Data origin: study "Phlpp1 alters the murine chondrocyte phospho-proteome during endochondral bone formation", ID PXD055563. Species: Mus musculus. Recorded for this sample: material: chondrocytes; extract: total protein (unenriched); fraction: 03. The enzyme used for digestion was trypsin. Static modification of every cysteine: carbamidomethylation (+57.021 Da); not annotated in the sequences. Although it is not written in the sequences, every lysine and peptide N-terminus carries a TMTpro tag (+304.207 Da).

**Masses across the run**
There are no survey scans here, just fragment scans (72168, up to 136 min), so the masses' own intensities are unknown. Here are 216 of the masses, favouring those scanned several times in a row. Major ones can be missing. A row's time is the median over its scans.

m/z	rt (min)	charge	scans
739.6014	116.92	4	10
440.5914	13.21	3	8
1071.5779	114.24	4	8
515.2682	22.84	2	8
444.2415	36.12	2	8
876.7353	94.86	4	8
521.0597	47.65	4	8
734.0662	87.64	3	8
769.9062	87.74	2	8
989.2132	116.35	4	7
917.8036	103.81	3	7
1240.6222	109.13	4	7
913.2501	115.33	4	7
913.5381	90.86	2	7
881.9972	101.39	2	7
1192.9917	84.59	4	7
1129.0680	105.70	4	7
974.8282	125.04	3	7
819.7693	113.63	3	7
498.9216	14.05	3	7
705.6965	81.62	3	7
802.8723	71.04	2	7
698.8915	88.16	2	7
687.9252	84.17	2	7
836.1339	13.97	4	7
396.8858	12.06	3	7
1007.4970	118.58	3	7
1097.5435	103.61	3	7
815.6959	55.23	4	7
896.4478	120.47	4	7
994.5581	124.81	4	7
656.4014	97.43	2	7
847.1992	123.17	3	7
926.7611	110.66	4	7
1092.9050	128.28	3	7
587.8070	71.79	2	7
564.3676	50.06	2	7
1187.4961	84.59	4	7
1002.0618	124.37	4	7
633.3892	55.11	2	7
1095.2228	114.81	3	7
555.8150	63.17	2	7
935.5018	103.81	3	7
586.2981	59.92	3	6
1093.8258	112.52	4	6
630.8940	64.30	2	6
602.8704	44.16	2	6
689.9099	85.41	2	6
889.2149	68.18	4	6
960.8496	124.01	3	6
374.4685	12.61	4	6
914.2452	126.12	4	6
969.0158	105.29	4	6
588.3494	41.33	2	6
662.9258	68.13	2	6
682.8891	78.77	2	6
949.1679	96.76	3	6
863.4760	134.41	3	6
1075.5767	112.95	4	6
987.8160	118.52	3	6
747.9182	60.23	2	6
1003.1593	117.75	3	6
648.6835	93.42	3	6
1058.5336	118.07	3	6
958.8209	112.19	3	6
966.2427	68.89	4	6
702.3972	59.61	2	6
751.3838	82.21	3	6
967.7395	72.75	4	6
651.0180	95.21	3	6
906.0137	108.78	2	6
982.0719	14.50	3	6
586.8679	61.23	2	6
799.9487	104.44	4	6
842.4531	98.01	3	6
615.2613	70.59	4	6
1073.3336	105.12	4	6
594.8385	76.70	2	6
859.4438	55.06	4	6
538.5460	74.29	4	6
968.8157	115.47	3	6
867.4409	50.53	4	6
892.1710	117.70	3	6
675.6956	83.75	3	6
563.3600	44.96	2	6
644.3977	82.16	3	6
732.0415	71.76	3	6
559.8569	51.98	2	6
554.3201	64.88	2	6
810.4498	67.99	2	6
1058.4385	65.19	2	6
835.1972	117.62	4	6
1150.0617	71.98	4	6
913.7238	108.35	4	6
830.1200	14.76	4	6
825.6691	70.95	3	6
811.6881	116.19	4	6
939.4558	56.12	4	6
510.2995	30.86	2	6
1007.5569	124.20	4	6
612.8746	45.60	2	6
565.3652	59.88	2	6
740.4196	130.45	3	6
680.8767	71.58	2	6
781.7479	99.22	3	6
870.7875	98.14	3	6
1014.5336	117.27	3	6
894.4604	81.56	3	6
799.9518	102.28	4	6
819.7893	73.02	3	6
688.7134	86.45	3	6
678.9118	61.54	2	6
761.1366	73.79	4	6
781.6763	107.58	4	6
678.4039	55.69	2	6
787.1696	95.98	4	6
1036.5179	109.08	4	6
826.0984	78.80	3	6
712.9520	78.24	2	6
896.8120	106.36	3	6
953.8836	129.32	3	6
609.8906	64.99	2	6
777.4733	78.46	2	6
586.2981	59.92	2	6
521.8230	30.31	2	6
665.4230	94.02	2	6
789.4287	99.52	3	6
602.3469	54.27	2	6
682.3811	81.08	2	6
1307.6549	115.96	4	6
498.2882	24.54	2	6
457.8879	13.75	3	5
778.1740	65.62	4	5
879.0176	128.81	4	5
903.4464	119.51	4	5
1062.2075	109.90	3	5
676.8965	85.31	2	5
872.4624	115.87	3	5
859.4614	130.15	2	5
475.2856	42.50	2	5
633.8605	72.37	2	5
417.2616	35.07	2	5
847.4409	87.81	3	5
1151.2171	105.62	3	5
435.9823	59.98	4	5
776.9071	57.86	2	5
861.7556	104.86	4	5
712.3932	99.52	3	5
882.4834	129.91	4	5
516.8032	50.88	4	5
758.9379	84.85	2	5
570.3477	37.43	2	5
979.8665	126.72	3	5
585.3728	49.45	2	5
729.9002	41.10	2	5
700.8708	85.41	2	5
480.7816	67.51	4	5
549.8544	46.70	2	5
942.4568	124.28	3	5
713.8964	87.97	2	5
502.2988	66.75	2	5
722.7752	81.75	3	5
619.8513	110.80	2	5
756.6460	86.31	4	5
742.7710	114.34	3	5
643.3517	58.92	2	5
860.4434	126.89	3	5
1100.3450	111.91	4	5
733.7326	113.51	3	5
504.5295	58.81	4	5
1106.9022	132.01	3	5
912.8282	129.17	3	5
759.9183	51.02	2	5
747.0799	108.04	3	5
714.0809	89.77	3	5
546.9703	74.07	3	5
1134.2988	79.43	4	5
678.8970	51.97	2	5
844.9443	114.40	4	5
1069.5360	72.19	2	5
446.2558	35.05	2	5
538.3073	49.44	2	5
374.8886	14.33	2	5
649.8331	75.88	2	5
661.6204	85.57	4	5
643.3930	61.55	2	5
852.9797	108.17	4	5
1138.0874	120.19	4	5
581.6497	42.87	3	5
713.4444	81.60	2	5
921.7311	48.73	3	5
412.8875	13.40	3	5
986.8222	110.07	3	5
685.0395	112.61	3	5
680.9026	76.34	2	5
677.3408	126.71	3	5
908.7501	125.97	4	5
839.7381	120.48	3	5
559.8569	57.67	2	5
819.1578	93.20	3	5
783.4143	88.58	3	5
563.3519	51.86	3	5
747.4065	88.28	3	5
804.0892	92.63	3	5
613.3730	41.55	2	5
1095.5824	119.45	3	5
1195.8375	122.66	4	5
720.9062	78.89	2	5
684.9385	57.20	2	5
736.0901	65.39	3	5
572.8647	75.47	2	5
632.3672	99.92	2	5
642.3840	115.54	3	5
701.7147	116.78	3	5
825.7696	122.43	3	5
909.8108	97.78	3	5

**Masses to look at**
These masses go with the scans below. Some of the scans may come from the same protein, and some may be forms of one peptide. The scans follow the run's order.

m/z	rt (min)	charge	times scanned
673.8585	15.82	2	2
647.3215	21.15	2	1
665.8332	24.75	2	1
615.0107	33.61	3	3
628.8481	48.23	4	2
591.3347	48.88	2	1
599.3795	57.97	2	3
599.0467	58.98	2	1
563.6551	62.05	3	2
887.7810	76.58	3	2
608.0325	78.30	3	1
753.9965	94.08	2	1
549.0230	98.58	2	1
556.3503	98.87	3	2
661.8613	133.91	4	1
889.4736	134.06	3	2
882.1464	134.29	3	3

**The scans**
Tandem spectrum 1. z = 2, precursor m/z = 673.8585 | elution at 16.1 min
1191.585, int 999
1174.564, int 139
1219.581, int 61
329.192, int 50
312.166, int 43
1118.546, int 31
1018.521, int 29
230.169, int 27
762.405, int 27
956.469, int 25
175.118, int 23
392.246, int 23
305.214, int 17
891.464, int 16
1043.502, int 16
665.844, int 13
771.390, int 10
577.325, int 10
Marked peaks:
175.118 → y1
329.192 → y3
392.246 → b1
577.325 → b3
762.405 → b5
1018.521 → b7
312.166 → y3-NH3
305.214 → tag ion
Best candidate: SGQGQQQPGR
How sure: 0.90
From: Collagen alpha-1(VI) chain (Col6a1, Q04857)

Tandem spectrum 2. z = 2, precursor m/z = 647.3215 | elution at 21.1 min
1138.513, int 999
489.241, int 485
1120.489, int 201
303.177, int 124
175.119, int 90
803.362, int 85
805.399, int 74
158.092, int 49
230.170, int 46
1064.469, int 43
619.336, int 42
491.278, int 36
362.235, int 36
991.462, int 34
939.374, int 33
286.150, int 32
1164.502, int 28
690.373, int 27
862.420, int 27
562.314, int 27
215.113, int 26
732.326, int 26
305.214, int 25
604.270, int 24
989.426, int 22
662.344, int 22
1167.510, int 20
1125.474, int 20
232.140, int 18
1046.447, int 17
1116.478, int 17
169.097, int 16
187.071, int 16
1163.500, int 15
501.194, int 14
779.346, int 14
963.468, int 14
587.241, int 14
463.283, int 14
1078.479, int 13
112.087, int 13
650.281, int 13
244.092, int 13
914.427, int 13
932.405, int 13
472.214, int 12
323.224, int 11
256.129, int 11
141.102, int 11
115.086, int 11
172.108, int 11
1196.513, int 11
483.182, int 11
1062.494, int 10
Marked peaks:
175.119 → y1
232.140 → y2
303.177 → y3
489.241 → y5
604.270 → y6
732.326 → y8
803.362 → y9
932.405 → y10
362.235 → b1
491.278 → b2
562.314 → b3
619.336 → b4
690.373 → b5
805.399 → b6
862.420 → b7
991.462 → b8
1062.494 → b9
158.092 → y1-NH3
215.113 → y2-NH3
286.150 → y3-NH3
472.214 → y5-NH3
587.241 → y6-NH3
463.283 → a2
963.468 → a8
187.071 → internal-AD
244.092 → internal-GAD
112.087 → imm. R-NH3
305.214 → tag ion
Best candidate: GEAGADGEAGR
How sure: 0.99
From: Collagen alpha-1(VI) chain (Col6a1, Q04857)

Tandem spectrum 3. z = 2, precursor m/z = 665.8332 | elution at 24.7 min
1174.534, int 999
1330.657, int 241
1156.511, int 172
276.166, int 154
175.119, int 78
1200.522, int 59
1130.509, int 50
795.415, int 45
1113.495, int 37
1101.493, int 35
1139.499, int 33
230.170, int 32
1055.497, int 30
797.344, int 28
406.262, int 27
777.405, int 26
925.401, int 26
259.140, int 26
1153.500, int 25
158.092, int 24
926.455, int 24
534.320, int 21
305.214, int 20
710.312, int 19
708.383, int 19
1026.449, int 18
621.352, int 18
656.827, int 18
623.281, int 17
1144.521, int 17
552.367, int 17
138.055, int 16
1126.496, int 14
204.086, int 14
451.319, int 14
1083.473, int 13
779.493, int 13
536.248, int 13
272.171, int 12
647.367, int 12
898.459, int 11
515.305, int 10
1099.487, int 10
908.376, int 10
Marked peaks:
175.119 → y1
276.166 → y2
536.248 → y4
623.281 → y5
710.312 → y6
797.344 → y7
925.401 → y8
406.262 → b1
534.320 → b2
621.352 → b3
708.383 → b4
795.415 → b5
926.455 → b6
1055.497 → b7
158.092 → y1-NH3
259.140 → y2-NH3
908.376 → y8-NH3
777.405 → b5-H2O
898.459 → a6
656.827 → precursor-H2O^2+
1330.657 → precursor
305.214 → tag ion
Best candidate: TQSSSMETR
How sure: 0.99
From: Engulfment and cell motility protein 2 (Elmo2, Q8BHL5)

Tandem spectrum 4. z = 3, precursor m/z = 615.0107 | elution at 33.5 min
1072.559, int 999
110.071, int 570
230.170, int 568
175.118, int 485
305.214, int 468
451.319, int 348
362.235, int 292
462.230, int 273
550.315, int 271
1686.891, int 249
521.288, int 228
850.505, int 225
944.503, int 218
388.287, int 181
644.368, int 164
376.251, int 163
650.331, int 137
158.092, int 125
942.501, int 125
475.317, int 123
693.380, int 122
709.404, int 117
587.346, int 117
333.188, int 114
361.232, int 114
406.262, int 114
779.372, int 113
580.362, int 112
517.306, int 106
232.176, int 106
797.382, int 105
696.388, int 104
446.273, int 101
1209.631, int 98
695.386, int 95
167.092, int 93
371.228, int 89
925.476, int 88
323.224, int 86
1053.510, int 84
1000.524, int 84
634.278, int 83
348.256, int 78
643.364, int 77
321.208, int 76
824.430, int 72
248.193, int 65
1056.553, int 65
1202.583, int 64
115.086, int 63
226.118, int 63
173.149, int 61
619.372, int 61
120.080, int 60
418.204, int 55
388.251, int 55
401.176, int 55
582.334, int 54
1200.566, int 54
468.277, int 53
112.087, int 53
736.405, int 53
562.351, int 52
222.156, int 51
Marked peaks:
175.118 → y1
418.204 → y3
850.505 → y4
376.251 → b1
475.317 → b2
619.372 → b4
158.092 → y1-NH3
401.176 → y3-NH3
348.256 → a1
112.087 → imm. R-NH3
305.214 → tag ion
Best candidate: AVGSSTADKNER
How sure: 0.90
From: NAD-dependent protein deacetylase sirtuin-1 (Sirt1, Q923E4)

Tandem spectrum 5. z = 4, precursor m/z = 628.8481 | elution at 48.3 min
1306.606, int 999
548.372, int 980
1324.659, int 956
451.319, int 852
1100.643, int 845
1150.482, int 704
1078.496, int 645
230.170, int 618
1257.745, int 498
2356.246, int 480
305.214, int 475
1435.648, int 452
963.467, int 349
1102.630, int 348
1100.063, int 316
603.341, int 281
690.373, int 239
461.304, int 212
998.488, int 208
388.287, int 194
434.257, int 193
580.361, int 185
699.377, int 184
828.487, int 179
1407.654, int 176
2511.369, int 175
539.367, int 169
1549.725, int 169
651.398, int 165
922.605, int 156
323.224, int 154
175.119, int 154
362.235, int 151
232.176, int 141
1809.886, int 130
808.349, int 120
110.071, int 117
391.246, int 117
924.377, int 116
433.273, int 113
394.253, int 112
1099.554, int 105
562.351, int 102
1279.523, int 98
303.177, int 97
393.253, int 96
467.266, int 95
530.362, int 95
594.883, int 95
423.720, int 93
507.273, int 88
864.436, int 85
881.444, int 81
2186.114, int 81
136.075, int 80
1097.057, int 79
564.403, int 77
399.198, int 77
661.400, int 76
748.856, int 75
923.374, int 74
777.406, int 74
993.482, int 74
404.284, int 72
Marked peaks:
451.319 → y1
548.372 → y2
539.367 → y4^2+
661.400 → y6^2+
434.257 → b1
963.467 → b5
1078.496 → b6
1306.606 → b8
1435.648 → b9
530.362 → y2-H2O
594.883 → y5-H2O^2+
1407.654 → a9
305.214 → tag ion
Best candidate: EEREDDIDEPKPK
How sure: 0.99
From: Cell division cycle and apoptosis regulator protein 1 (Ccar1, Q8CH18)

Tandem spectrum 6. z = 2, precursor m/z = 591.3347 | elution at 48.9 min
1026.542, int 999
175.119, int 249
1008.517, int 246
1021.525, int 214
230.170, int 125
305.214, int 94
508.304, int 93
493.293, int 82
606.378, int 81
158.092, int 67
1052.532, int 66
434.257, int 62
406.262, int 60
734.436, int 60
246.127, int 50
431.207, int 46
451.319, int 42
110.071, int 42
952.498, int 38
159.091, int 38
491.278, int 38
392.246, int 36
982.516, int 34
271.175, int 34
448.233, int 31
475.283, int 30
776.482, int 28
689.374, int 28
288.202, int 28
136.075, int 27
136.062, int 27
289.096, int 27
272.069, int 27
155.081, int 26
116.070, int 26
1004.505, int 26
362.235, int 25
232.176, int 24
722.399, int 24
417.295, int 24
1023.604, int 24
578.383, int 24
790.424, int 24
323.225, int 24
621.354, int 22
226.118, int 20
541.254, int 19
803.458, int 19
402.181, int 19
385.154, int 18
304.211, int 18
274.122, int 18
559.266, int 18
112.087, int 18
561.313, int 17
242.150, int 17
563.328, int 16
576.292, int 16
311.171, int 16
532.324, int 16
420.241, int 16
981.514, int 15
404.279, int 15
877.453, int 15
Marked peaks:
175.119 → y1
288.202 → y2
448.233 → y3
576.292 → y4
689.374 → y5
790.424 → y6
392.246 → b1
493.293 → b2
606.378 → b3
734.436 → b4
158.092 → y1-NH3
271.175 → y2-NH3
431.207 → y3-NH3
559.266 → y4-NH3
475.283 → b2-H2O
578.383 → a3
402.181 → internal-LQC
112.087 → imm. R-NH3
305.214 → tag ion
Best candidate: STLQCIR
How sure: 0.99
From: WD repeat-containing protein 3 (Wdr3, Q8BHB4)

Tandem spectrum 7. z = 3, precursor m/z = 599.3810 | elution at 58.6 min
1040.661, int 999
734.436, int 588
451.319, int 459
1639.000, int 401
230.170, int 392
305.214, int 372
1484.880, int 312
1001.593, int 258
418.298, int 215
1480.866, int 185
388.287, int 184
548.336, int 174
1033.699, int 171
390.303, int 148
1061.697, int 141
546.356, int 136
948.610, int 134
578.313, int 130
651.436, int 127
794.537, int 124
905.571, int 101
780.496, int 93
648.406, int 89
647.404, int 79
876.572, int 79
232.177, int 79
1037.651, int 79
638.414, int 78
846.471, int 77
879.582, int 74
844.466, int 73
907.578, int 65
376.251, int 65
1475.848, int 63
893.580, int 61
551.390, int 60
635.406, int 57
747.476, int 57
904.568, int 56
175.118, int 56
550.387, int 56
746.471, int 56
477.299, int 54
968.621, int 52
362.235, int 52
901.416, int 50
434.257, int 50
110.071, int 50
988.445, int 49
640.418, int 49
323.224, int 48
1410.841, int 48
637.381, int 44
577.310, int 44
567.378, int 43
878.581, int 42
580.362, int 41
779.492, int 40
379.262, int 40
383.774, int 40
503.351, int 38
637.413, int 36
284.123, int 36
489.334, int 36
Marked peaks:
451.319 → y1
580.362 → y2
637.381 → y3
734.436 → y4
1001.593 → y7
362.235 → b1
794.537 → b2
948.610 → b4
1061.697 → b5
1033.699 → a5
284.123 → internal-PGE
305.214 → tag ion
Best candidate: GKPGLPGEK with an M+1 precursor
How sure: 0.99
From: Collagen alpha-1(VI) chain (Col6a1, Q04857)

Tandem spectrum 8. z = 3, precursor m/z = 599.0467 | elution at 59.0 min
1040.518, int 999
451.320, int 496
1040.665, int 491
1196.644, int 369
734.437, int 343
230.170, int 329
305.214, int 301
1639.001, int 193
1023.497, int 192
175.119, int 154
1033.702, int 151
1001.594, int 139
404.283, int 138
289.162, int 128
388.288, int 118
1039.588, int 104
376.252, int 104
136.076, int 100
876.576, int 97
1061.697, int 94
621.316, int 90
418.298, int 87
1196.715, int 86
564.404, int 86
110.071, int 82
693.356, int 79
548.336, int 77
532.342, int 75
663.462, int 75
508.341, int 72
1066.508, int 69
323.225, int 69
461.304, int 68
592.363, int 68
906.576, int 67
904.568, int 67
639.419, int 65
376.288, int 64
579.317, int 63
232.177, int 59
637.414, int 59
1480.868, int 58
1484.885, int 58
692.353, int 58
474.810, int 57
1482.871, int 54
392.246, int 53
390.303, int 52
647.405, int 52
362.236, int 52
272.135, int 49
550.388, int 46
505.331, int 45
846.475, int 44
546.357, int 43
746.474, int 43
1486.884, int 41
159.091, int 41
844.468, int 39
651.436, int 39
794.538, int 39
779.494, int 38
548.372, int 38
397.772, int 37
Marked peaks:
451.320 → y1
734.437 → y4
1001.594 → y7
362.236 → b1
794.538 → b2
397.772 → b2^2+
474.810 → b4^2+
1061.697 → b5
1033.702 → a5
305.214 → tag ion
Best candidate: GKPGLPGEK
How sure: 0.98
From: Collagen alpha-1(VI) chain (Col6a1, Q04857)

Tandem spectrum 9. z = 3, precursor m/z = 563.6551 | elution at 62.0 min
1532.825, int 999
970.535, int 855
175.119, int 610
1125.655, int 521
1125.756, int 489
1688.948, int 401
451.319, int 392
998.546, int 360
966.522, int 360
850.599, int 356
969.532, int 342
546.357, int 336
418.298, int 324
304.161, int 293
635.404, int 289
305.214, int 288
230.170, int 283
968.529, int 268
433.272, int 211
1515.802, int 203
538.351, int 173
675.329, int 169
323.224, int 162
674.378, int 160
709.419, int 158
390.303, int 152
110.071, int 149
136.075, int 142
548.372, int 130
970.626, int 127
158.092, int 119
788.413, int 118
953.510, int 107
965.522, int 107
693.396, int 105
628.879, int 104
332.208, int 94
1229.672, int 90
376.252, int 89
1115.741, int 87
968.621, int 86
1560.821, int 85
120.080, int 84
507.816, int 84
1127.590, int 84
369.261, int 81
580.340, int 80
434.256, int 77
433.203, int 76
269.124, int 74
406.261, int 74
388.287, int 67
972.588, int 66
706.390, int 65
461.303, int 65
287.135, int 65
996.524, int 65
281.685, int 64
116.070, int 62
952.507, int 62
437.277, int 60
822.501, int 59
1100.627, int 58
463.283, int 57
Marked peaks:
175.119 → y1
304.161 → y2
433.203 → y3
675.329 → y5
788.413 → y6
998.546 → y8
1127.590 → y9
406.261 → b1
281.685 → b2^2+
507.816 → b6^2+
628.879 → b8^2+
693.396 → b9^2+
158.092 → y1-NH3
287.135 → y2-NH3
674.378 → b3-NH3
1688.948 → precursor
305.214 → tag ion
Best candidate: TREPLILEEER
How sure: 0.99
From: WD repeat-containing protein 3 (Wdr3, Q8BHB4)

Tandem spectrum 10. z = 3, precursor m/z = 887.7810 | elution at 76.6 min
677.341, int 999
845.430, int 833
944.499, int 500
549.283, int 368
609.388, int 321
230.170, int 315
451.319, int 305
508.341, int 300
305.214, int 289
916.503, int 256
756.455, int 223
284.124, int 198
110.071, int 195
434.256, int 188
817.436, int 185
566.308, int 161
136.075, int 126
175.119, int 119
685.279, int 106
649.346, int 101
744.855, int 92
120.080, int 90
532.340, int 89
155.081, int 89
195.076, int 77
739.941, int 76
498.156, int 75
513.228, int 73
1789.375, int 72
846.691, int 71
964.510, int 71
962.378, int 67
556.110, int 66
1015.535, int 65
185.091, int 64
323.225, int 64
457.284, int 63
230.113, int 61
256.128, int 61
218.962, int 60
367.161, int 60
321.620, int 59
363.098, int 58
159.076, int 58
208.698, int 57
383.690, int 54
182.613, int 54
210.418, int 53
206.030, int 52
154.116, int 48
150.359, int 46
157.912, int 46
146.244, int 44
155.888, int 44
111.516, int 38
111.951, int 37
Marked peaks:
451.319 → y1
508.341 → y2
609.388 → y3
756.455 → y4
434.256 → b1
549.283 → b2
677.341 → b3
845.430 → b5
944.499 → b6
649.346 → a3
817.436 → a5
916.503 → a6
155.081 → internal-PG
159.076 → internal-TG
230.113 → internal-TQ
284.124 → internal-PGE
513.228 → internal-PGETQ
120.080 → imm. F
136.075 → imm. Y
305.214 → tag ion
Best candidate: EDQPAVPGETQGDNYFTGK
How sure: 0.99
From: WD repeat-containing protein 3 (Wdr3, Q8BHB4)

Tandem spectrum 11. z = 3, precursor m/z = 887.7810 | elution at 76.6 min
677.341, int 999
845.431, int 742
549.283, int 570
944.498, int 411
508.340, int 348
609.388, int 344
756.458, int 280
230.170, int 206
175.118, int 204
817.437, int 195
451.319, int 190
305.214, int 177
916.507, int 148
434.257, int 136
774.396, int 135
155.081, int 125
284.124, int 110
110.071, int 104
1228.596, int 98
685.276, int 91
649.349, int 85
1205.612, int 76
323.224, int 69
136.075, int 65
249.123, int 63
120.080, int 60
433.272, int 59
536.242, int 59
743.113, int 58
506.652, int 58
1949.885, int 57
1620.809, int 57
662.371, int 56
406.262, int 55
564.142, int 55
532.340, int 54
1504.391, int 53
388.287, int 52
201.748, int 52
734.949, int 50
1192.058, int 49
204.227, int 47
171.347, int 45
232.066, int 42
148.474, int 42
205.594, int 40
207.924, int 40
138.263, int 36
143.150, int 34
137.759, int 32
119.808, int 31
Same precursor as scan 10 and at about the same time. Recurring here: scan 10's b2, b3, b5, b6, y1, y2, y3 and y4.
Marked peaks:
451.319 → y1
508.340 → y2
609.388 → y3
756.458 → y4
1205.612 → y8
434.257 → b1
549.283 → b2
677.341 → b3
774.396 → b4
845.431 → b5
944.498 → b6
406.262 → a1
649.349 → a3
817.437 → a5
916.507 → a6
155.081 → internal-PG
249.123 → internal-FT
284.124 → internal-PGE
120.080 → imm. F
136.075 → imm. Y
305.214 → tag ion
Best candidate: EDQPAVPGETQGDNYFTGK
How sure: 0.99
From: WD repeat-containing protein 3 (Wdr3, Q8BHB4)

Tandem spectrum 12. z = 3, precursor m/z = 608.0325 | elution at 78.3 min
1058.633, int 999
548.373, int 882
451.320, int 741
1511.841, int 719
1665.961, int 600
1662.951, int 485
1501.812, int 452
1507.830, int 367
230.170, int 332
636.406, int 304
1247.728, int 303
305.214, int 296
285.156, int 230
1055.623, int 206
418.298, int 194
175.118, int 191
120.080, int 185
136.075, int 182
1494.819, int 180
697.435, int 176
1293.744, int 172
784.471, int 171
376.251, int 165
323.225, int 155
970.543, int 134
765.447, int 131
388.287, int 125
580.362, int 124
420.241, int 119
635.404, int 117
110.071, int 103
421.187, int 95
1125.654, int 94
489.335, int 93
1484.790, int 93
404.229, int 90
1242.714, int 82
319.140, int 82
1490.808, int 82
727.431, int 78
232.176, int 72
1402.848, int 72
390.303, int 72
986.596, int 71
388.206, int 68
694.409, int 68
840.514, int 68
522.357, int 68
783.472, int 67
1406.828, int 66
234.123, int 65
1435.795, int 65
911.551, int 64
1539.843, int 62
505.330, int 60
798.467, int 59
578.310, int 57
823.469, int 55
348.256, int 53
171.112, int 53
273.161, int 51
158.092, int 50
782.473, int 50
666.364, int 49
Marked peaks:
175.118 → y1
697.435 → y6
784.471 → y7
970.543 → y8
1402.848 → y9
420.241 → b1
1125.654 → b4
1293.744 → b6
1406.828 → b7
158.092 → y1-NH3
305.214 → tag ion
Best candidate: DKWSPALQIR
How sure: 0.90
From: Ubiquitin-conjugating enzyme E2 N (Ube2n, P61089)

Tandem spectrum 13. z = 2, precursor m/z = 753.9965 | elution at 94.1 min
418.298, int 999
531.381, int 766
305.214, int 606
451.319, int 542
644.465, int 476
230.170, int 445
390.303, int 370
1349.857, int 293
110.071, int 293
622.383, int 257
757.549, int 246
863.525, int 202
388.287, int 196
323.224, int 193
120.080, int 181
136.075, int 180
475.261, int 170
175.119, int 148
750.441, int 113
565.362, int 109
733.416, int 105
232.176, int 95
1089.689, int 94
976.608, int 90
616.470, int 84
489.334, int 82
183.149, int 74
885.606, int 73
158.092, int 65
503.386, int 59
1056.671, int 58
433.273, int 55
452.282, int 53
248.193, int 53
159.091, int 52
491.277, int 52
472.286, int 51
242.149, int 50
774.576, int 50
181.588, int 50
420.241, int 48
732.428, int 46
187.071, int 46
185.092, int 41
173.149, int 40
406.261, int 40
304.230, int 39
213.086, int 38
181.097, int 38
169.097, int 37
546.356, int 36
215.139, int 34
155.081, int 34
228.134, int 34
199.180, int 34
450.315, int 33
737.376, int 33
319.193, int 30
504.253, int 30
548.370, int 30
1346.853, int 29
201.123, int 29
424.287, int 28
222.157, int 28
Marked peaks:
451.319 → y1
565.362 → y2
622.383 → y3
750.441 → y4
863.525 → y5
976.608 → y6
1089.689 → y7
418.298 → b1
531.381 → b2
644.465 → b3
757.549 → b4
885.606 → b5
1056.671 → b7
732.428 → y4-H2O
733.416 → y4-NH3
390.303 → a1
503.386 → a2
616.470 → a3
242.149 → internal-LQ
305.214 → tag ion
Best candidate: ILILQGNK
How sure: 0.99
From: WD repeat-containing protein 3 (Wdr3, Q8BHB4)

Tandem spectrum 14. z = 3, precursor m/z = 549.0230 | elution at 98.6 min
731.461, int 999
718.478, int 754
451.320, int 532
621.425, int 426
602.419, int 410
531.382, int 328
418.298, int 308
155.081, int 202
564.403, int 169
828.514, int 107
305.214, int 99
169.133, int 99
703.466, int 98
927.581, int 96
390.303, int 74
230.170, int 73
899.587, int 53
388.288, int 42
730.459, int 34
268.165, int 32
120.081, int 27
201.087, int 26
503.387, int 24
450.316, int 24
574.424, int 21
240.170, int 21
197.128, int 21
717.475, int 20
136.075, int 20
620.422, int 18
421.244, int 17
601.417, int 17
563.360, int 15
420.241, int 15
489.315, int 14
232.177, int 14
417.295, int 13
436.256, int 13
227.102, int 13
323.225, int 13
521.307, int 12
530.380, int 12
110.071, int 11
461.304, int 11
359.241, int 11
Marked peaks:
451.320 → y1
564.403 → y2
621.425 → y3
718.478 → y4
418.298 → b1
531.382 → b2
602.419 → b3
731.461 → b4
828.514 → b5
927.581 → b6
390.303 → a1
503.387 → a2
574.424 → a3
703.466 → a4
899.587 → a6
155.081 → internal-PG
169.133 → internal-PV-CO
197.128 → internal-PV
201.087 → internal-AE
227.102 → internal-EP
268.165 → internal-PGI
305.214 → tag ion
Best candidate: LLAEPVPGIK
How sure: 0.99
From: Ubiquitin-conjugating enzyme E2 N (Ube2n, P61089)

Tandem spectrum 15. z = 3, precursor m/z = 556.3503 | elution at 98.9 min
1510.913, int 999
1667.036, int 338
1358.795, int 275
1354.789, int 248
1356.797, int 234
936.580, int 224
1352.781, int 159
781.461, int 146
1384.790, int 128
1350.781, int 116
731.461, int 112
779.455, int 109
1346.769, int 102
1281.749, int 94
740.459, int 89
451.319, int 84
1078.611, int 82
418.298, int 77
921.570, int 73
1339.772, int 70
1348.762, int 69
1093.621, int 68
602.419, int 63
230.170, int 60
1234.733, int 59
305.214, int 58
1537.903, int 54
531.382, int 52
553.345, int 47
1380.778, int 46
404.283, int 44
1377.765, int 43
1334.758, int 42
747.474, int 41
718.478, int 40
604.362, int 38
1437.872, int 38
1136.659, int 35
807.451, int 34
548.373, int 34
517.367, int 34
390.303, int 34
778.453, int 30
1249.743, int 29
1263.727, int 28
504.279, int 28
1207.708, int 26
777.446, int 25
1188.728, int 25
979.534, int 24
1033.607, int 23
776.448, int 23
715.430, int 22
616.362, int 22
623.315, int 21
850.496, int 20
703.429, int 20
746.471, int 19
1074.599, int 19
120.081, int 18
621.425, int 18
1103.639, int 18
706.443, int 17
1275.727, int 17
Marked peaks: none
Best candidate: no confident match

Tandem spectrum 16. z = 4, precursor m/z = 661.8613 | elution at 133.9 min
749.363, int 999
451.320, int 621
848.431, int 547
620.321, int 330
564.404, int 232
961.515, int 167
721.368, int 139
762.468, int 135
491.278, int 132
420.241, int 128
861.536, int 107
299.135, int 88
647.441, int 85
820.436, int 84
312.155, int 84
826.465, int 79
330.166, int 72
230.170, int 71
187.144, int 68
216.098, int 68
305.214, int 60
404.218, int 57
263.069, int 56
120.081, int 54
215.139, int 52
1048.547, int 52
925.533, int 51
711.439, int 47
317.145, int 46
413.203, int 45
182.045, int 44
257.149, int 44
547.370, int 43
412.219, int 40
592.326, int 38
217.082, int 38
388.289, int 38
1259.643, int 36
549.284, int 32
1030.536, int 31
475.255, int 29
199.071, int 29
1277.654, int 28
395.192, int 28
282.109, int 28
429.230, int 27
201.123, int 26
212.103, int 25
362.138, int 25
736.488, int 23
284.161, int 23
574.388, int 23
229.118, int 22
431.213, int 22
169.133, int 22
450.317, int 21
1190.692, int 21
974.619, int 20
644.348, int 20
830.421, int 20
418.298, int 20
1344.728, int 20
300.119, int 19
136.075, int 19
Marked peaks:
451.320 → y1
564.404 → y2
711.439 → y3
826.465 → y4
925.533 → y5
420.241 → b1
491.278 → b2
620.321 → b3
749.363 → b4
848.431 → b5
961.515 → b6
1048.547 → b7
1277.654 → b9
647.441 → y3-CH4SO
762.468 → y4-CH4SO
861.536 → y5-CH4SO
974.619 → y6-CH4SO
1190.692 → y8-CH4SO
830.421 → b5-H2O
1030.536 → b7-H2O
1259.643 → b9-H2O
592.326 → a3
721.368 → a4
820.436 → a5
187.144 → internal-TI-CO
199.071 → internal-DT-H2O
201.123 → internal-IS
215.139 → internal-TI
216.098 → internal-SQ
217.082 → internal-DT
229.118 → internal-EV
263.069 → internal-DM[Oxidation]
299.135 → internal-SQT-H2O
312.155 → internal-TID-H2O
317.145 → internal-SQT
330.166 → internal-TID
362.138 → internal-VDM[Oxidation]
431.213 → internal-TIDT
305.214 → tag ion
Best candidate: DAEEVISQTIDTIVDM[Oxidation]IK
How sure: 0.99
From: Collagen alpha-1(VI) chain (Col6a1, Q04857)

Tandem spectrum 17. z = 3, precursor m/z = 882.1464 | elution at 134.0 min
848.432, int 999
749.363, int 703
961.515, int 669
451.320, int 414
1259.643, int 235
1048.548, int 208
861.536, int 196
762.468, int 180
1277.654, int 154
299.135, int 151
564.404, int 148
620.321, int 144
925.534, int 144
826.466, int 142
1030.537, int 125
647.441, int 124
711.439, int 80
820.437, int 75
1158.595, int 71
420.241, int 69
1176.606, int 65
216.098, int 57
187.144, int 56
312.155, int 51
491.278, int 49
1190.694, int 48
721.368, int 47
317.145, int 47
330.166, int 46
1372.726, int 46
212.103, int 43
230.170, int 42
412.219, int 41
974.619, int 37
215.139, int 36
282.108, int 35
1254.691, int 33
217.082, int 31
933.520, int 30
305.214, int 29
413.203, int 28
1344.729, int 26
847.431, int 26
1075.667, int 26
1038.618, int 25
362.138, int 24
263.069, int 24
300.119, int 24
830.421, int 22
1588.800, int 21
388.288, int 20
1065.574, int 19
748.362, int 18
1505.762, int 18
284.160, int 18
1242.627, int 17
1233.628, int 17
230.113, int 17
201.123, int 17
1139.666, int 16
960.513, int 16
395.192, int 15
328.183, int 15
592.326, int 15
Same neutral mass as scan 16, at another charge and at about the same time. The peaks in common include scan 16's b6, b7, b9, y1, y2, y3, y4 and y5.
Marked peaks:
451.320 → y1
564.404 → y2
711.439 → y3
826.466 → y4
925.534 → y5
1038.618 → y6
1139.666 → y7
1254.691 → y8
420.241 → b1
491.278 → b2
620.321 → b3
749.363 → b4
848.432 → b5
961.515 → b6
1048.548 → b7
1176.606 → b8
1277.654 → b9
1505.762 → b11
647.441 → y3-CH4SO
762.468 → y4-CH4SO
861.536 → y5-CH4SO
974.619 → y6-CH4SO
1075.667 → y7-CH4SO
1190.694 → y8-CH4SO
830.421 → b5-H2O
1030.537 → b7-H2O
1158.595 → b8-H2O
1259.643 → b9-H2O
1372.726 → b10-H2O
1588.800 → b12-H2O
592.326 → a3
721.368 → a4
820.437 → a5
933.520 → a6
187.144 → internal-TI-CO
201.123 → internal-IS
212.103 → internal-QT-H2O
215.139 → internal-TI
216.098 → internal-SQ
217.082 → internal-DT
230.113 → internal-QT
263.069 → internal-DM[Oxidation]
299.135 → internal-SQT-H2O
312.155 → internal-TID-H2O
317.145 → internal-SQT
330.166 → internal-TID
362.138 → internal-VDM[Oxidation]
305.214 → tag ion
Best candidate: DAEEVISQTIDTIVDM[Oxidation]IK
How sure: 0.99
From: Collagen alpha-1(VI) chain (Col6a1, Q04857)

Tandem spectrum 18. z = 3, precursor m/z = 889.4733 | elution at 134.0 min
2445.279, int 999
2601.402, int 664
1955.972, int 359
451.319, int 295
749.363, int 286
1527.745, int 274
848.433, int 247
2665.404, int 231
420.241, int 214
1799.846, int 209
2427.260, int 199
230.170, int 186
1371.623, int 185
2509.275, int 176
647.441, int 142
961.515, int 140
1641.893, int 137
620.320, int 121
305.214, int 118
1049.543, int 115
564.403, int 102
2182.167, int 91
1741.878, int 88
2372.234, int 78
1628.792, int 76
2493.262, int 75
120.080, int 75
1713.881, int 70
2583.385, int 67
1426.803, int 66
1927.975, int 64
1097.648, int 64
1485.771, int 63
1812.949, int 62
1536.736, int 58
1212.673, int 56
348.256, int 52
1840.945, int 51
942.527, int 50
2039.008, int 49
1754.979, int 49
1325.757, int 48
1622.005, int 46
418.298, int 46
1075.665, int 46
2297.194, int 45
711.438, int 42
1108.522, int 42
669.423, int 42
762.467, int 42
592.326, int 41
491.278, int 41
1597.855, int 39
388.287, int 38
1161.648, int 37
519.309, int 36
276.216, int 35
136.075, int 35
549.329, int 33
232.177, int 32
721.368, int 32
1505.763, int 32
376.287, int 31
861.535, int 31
Relative to scan 17, this peptide measures about 21.98 Da heavier. Recurring here: scan 17's b2, b3, b4, b5, b6, y1, y2 and y3. Shifted by that mass: that scan's b11 to 1527.745.
Marked peaks:
451.319 → y1
564.403 → y2
711.438 → y3
420.241 → b1
491.278 → b2
620.320 → b3
749.363 → b4
848.433 → b5
961.515 → b6
1527.745 → b11
1628.792 → b12
1741.878 → b13
1840.945 → b14
1955.972 → b15
647.441 → y3-CH4SO
762.467 → y4-CH4SO
861.535 → y5-CH4SO
1075.665 → y7-CH4SO
1212.673 → y8-CH4SO
1325.757 → y9-CH4SO
1426.803 → y10-CH4SO
1641.893 → y12-CH4SO
1754.979 → y13-CH4SO
2039.008 → b16-CH4SO
592.326 → a3
721.368 → a4
1713.881 → a13
1812.949 → a14
1927.975 → a15
305.214 → tag ion
Best candidate: DAEEVISQTIDTIVDM[Oxidation]IK with a sodium ion in place of a proton (+21.982 Da) (unlocalised)
How sure: 0.90
From: Collagen alpha-1(VI) chain (Col6a1, Q04857)

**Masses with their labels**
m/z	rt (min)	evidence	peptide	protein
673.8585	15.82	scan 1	SGQGQQQPGR	Col6a1
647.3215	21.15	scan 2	GEAGADGEAGR	Col6a1
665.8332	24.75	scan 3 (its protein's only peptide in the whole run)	TQSSSMETR	Elmo2 (rests on one peptide)
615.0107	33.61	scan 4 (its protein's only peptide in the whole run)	AVGSSTADKNER	Sirt1 (rests on one peptide)
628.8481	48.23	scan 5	EEREDDIDEPKPK	Ccar1
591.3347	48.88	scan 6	STLQCIR	Wdr3
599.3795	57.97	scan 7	GKPGLPGEK with an M+1 precursor	Col6a1
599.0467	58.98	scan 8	GKPGLPGEK	Col6a1
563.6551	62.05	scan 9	TREPLILEEER	Wdr3
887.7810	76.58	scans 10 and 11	EDQPAVPGETQGDNYFTGK	Wdr3
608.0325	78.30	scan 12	DKWSPALQIR	Ube2n
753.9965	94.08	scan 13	ILILQGNK	Wdr3
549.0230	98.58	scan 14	LLAEPVPGIK	Ube2n
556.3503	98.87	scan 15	unknown	-
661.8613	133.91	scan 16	DAEEVISQTIDTIVDM[Oxidation]IK	Col6a1
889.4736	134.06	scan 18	DAEEVISQTIDTIVDM[Oxidation]IK, carrying a sodium ion in place of a proton (+21.982 Da) at an undetermined site	Col6a1
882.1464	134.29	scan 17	DAEEVISQTIDTIVDM[Oxidation]IK	Col6a1

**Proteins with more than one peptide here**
- Scans 1, 2, 7, 8, 16, 17 and 18: 4 peptides of Collagen alpha-1(VI) chain (Col6a1, Q04857). These scans cover residues 222-239, 271-279, 373-383 and 876-885 of its 1025 residues.
- Scans 6, 9, 10, 11 and 13: 4 peptides of WD repeat-containing protein 3 (Wdr3, Q8BHB4). These scans cover residues 58-65, 443-449, 704-714 and 729-747 of its 942 residues.
- Scans 12 and 14: 2 peptides of Ubiquitin-conjugating enzyme E2 N (Ube2n, P61089). These scans cover residues 15-24 and 93-102 of its 152 residues.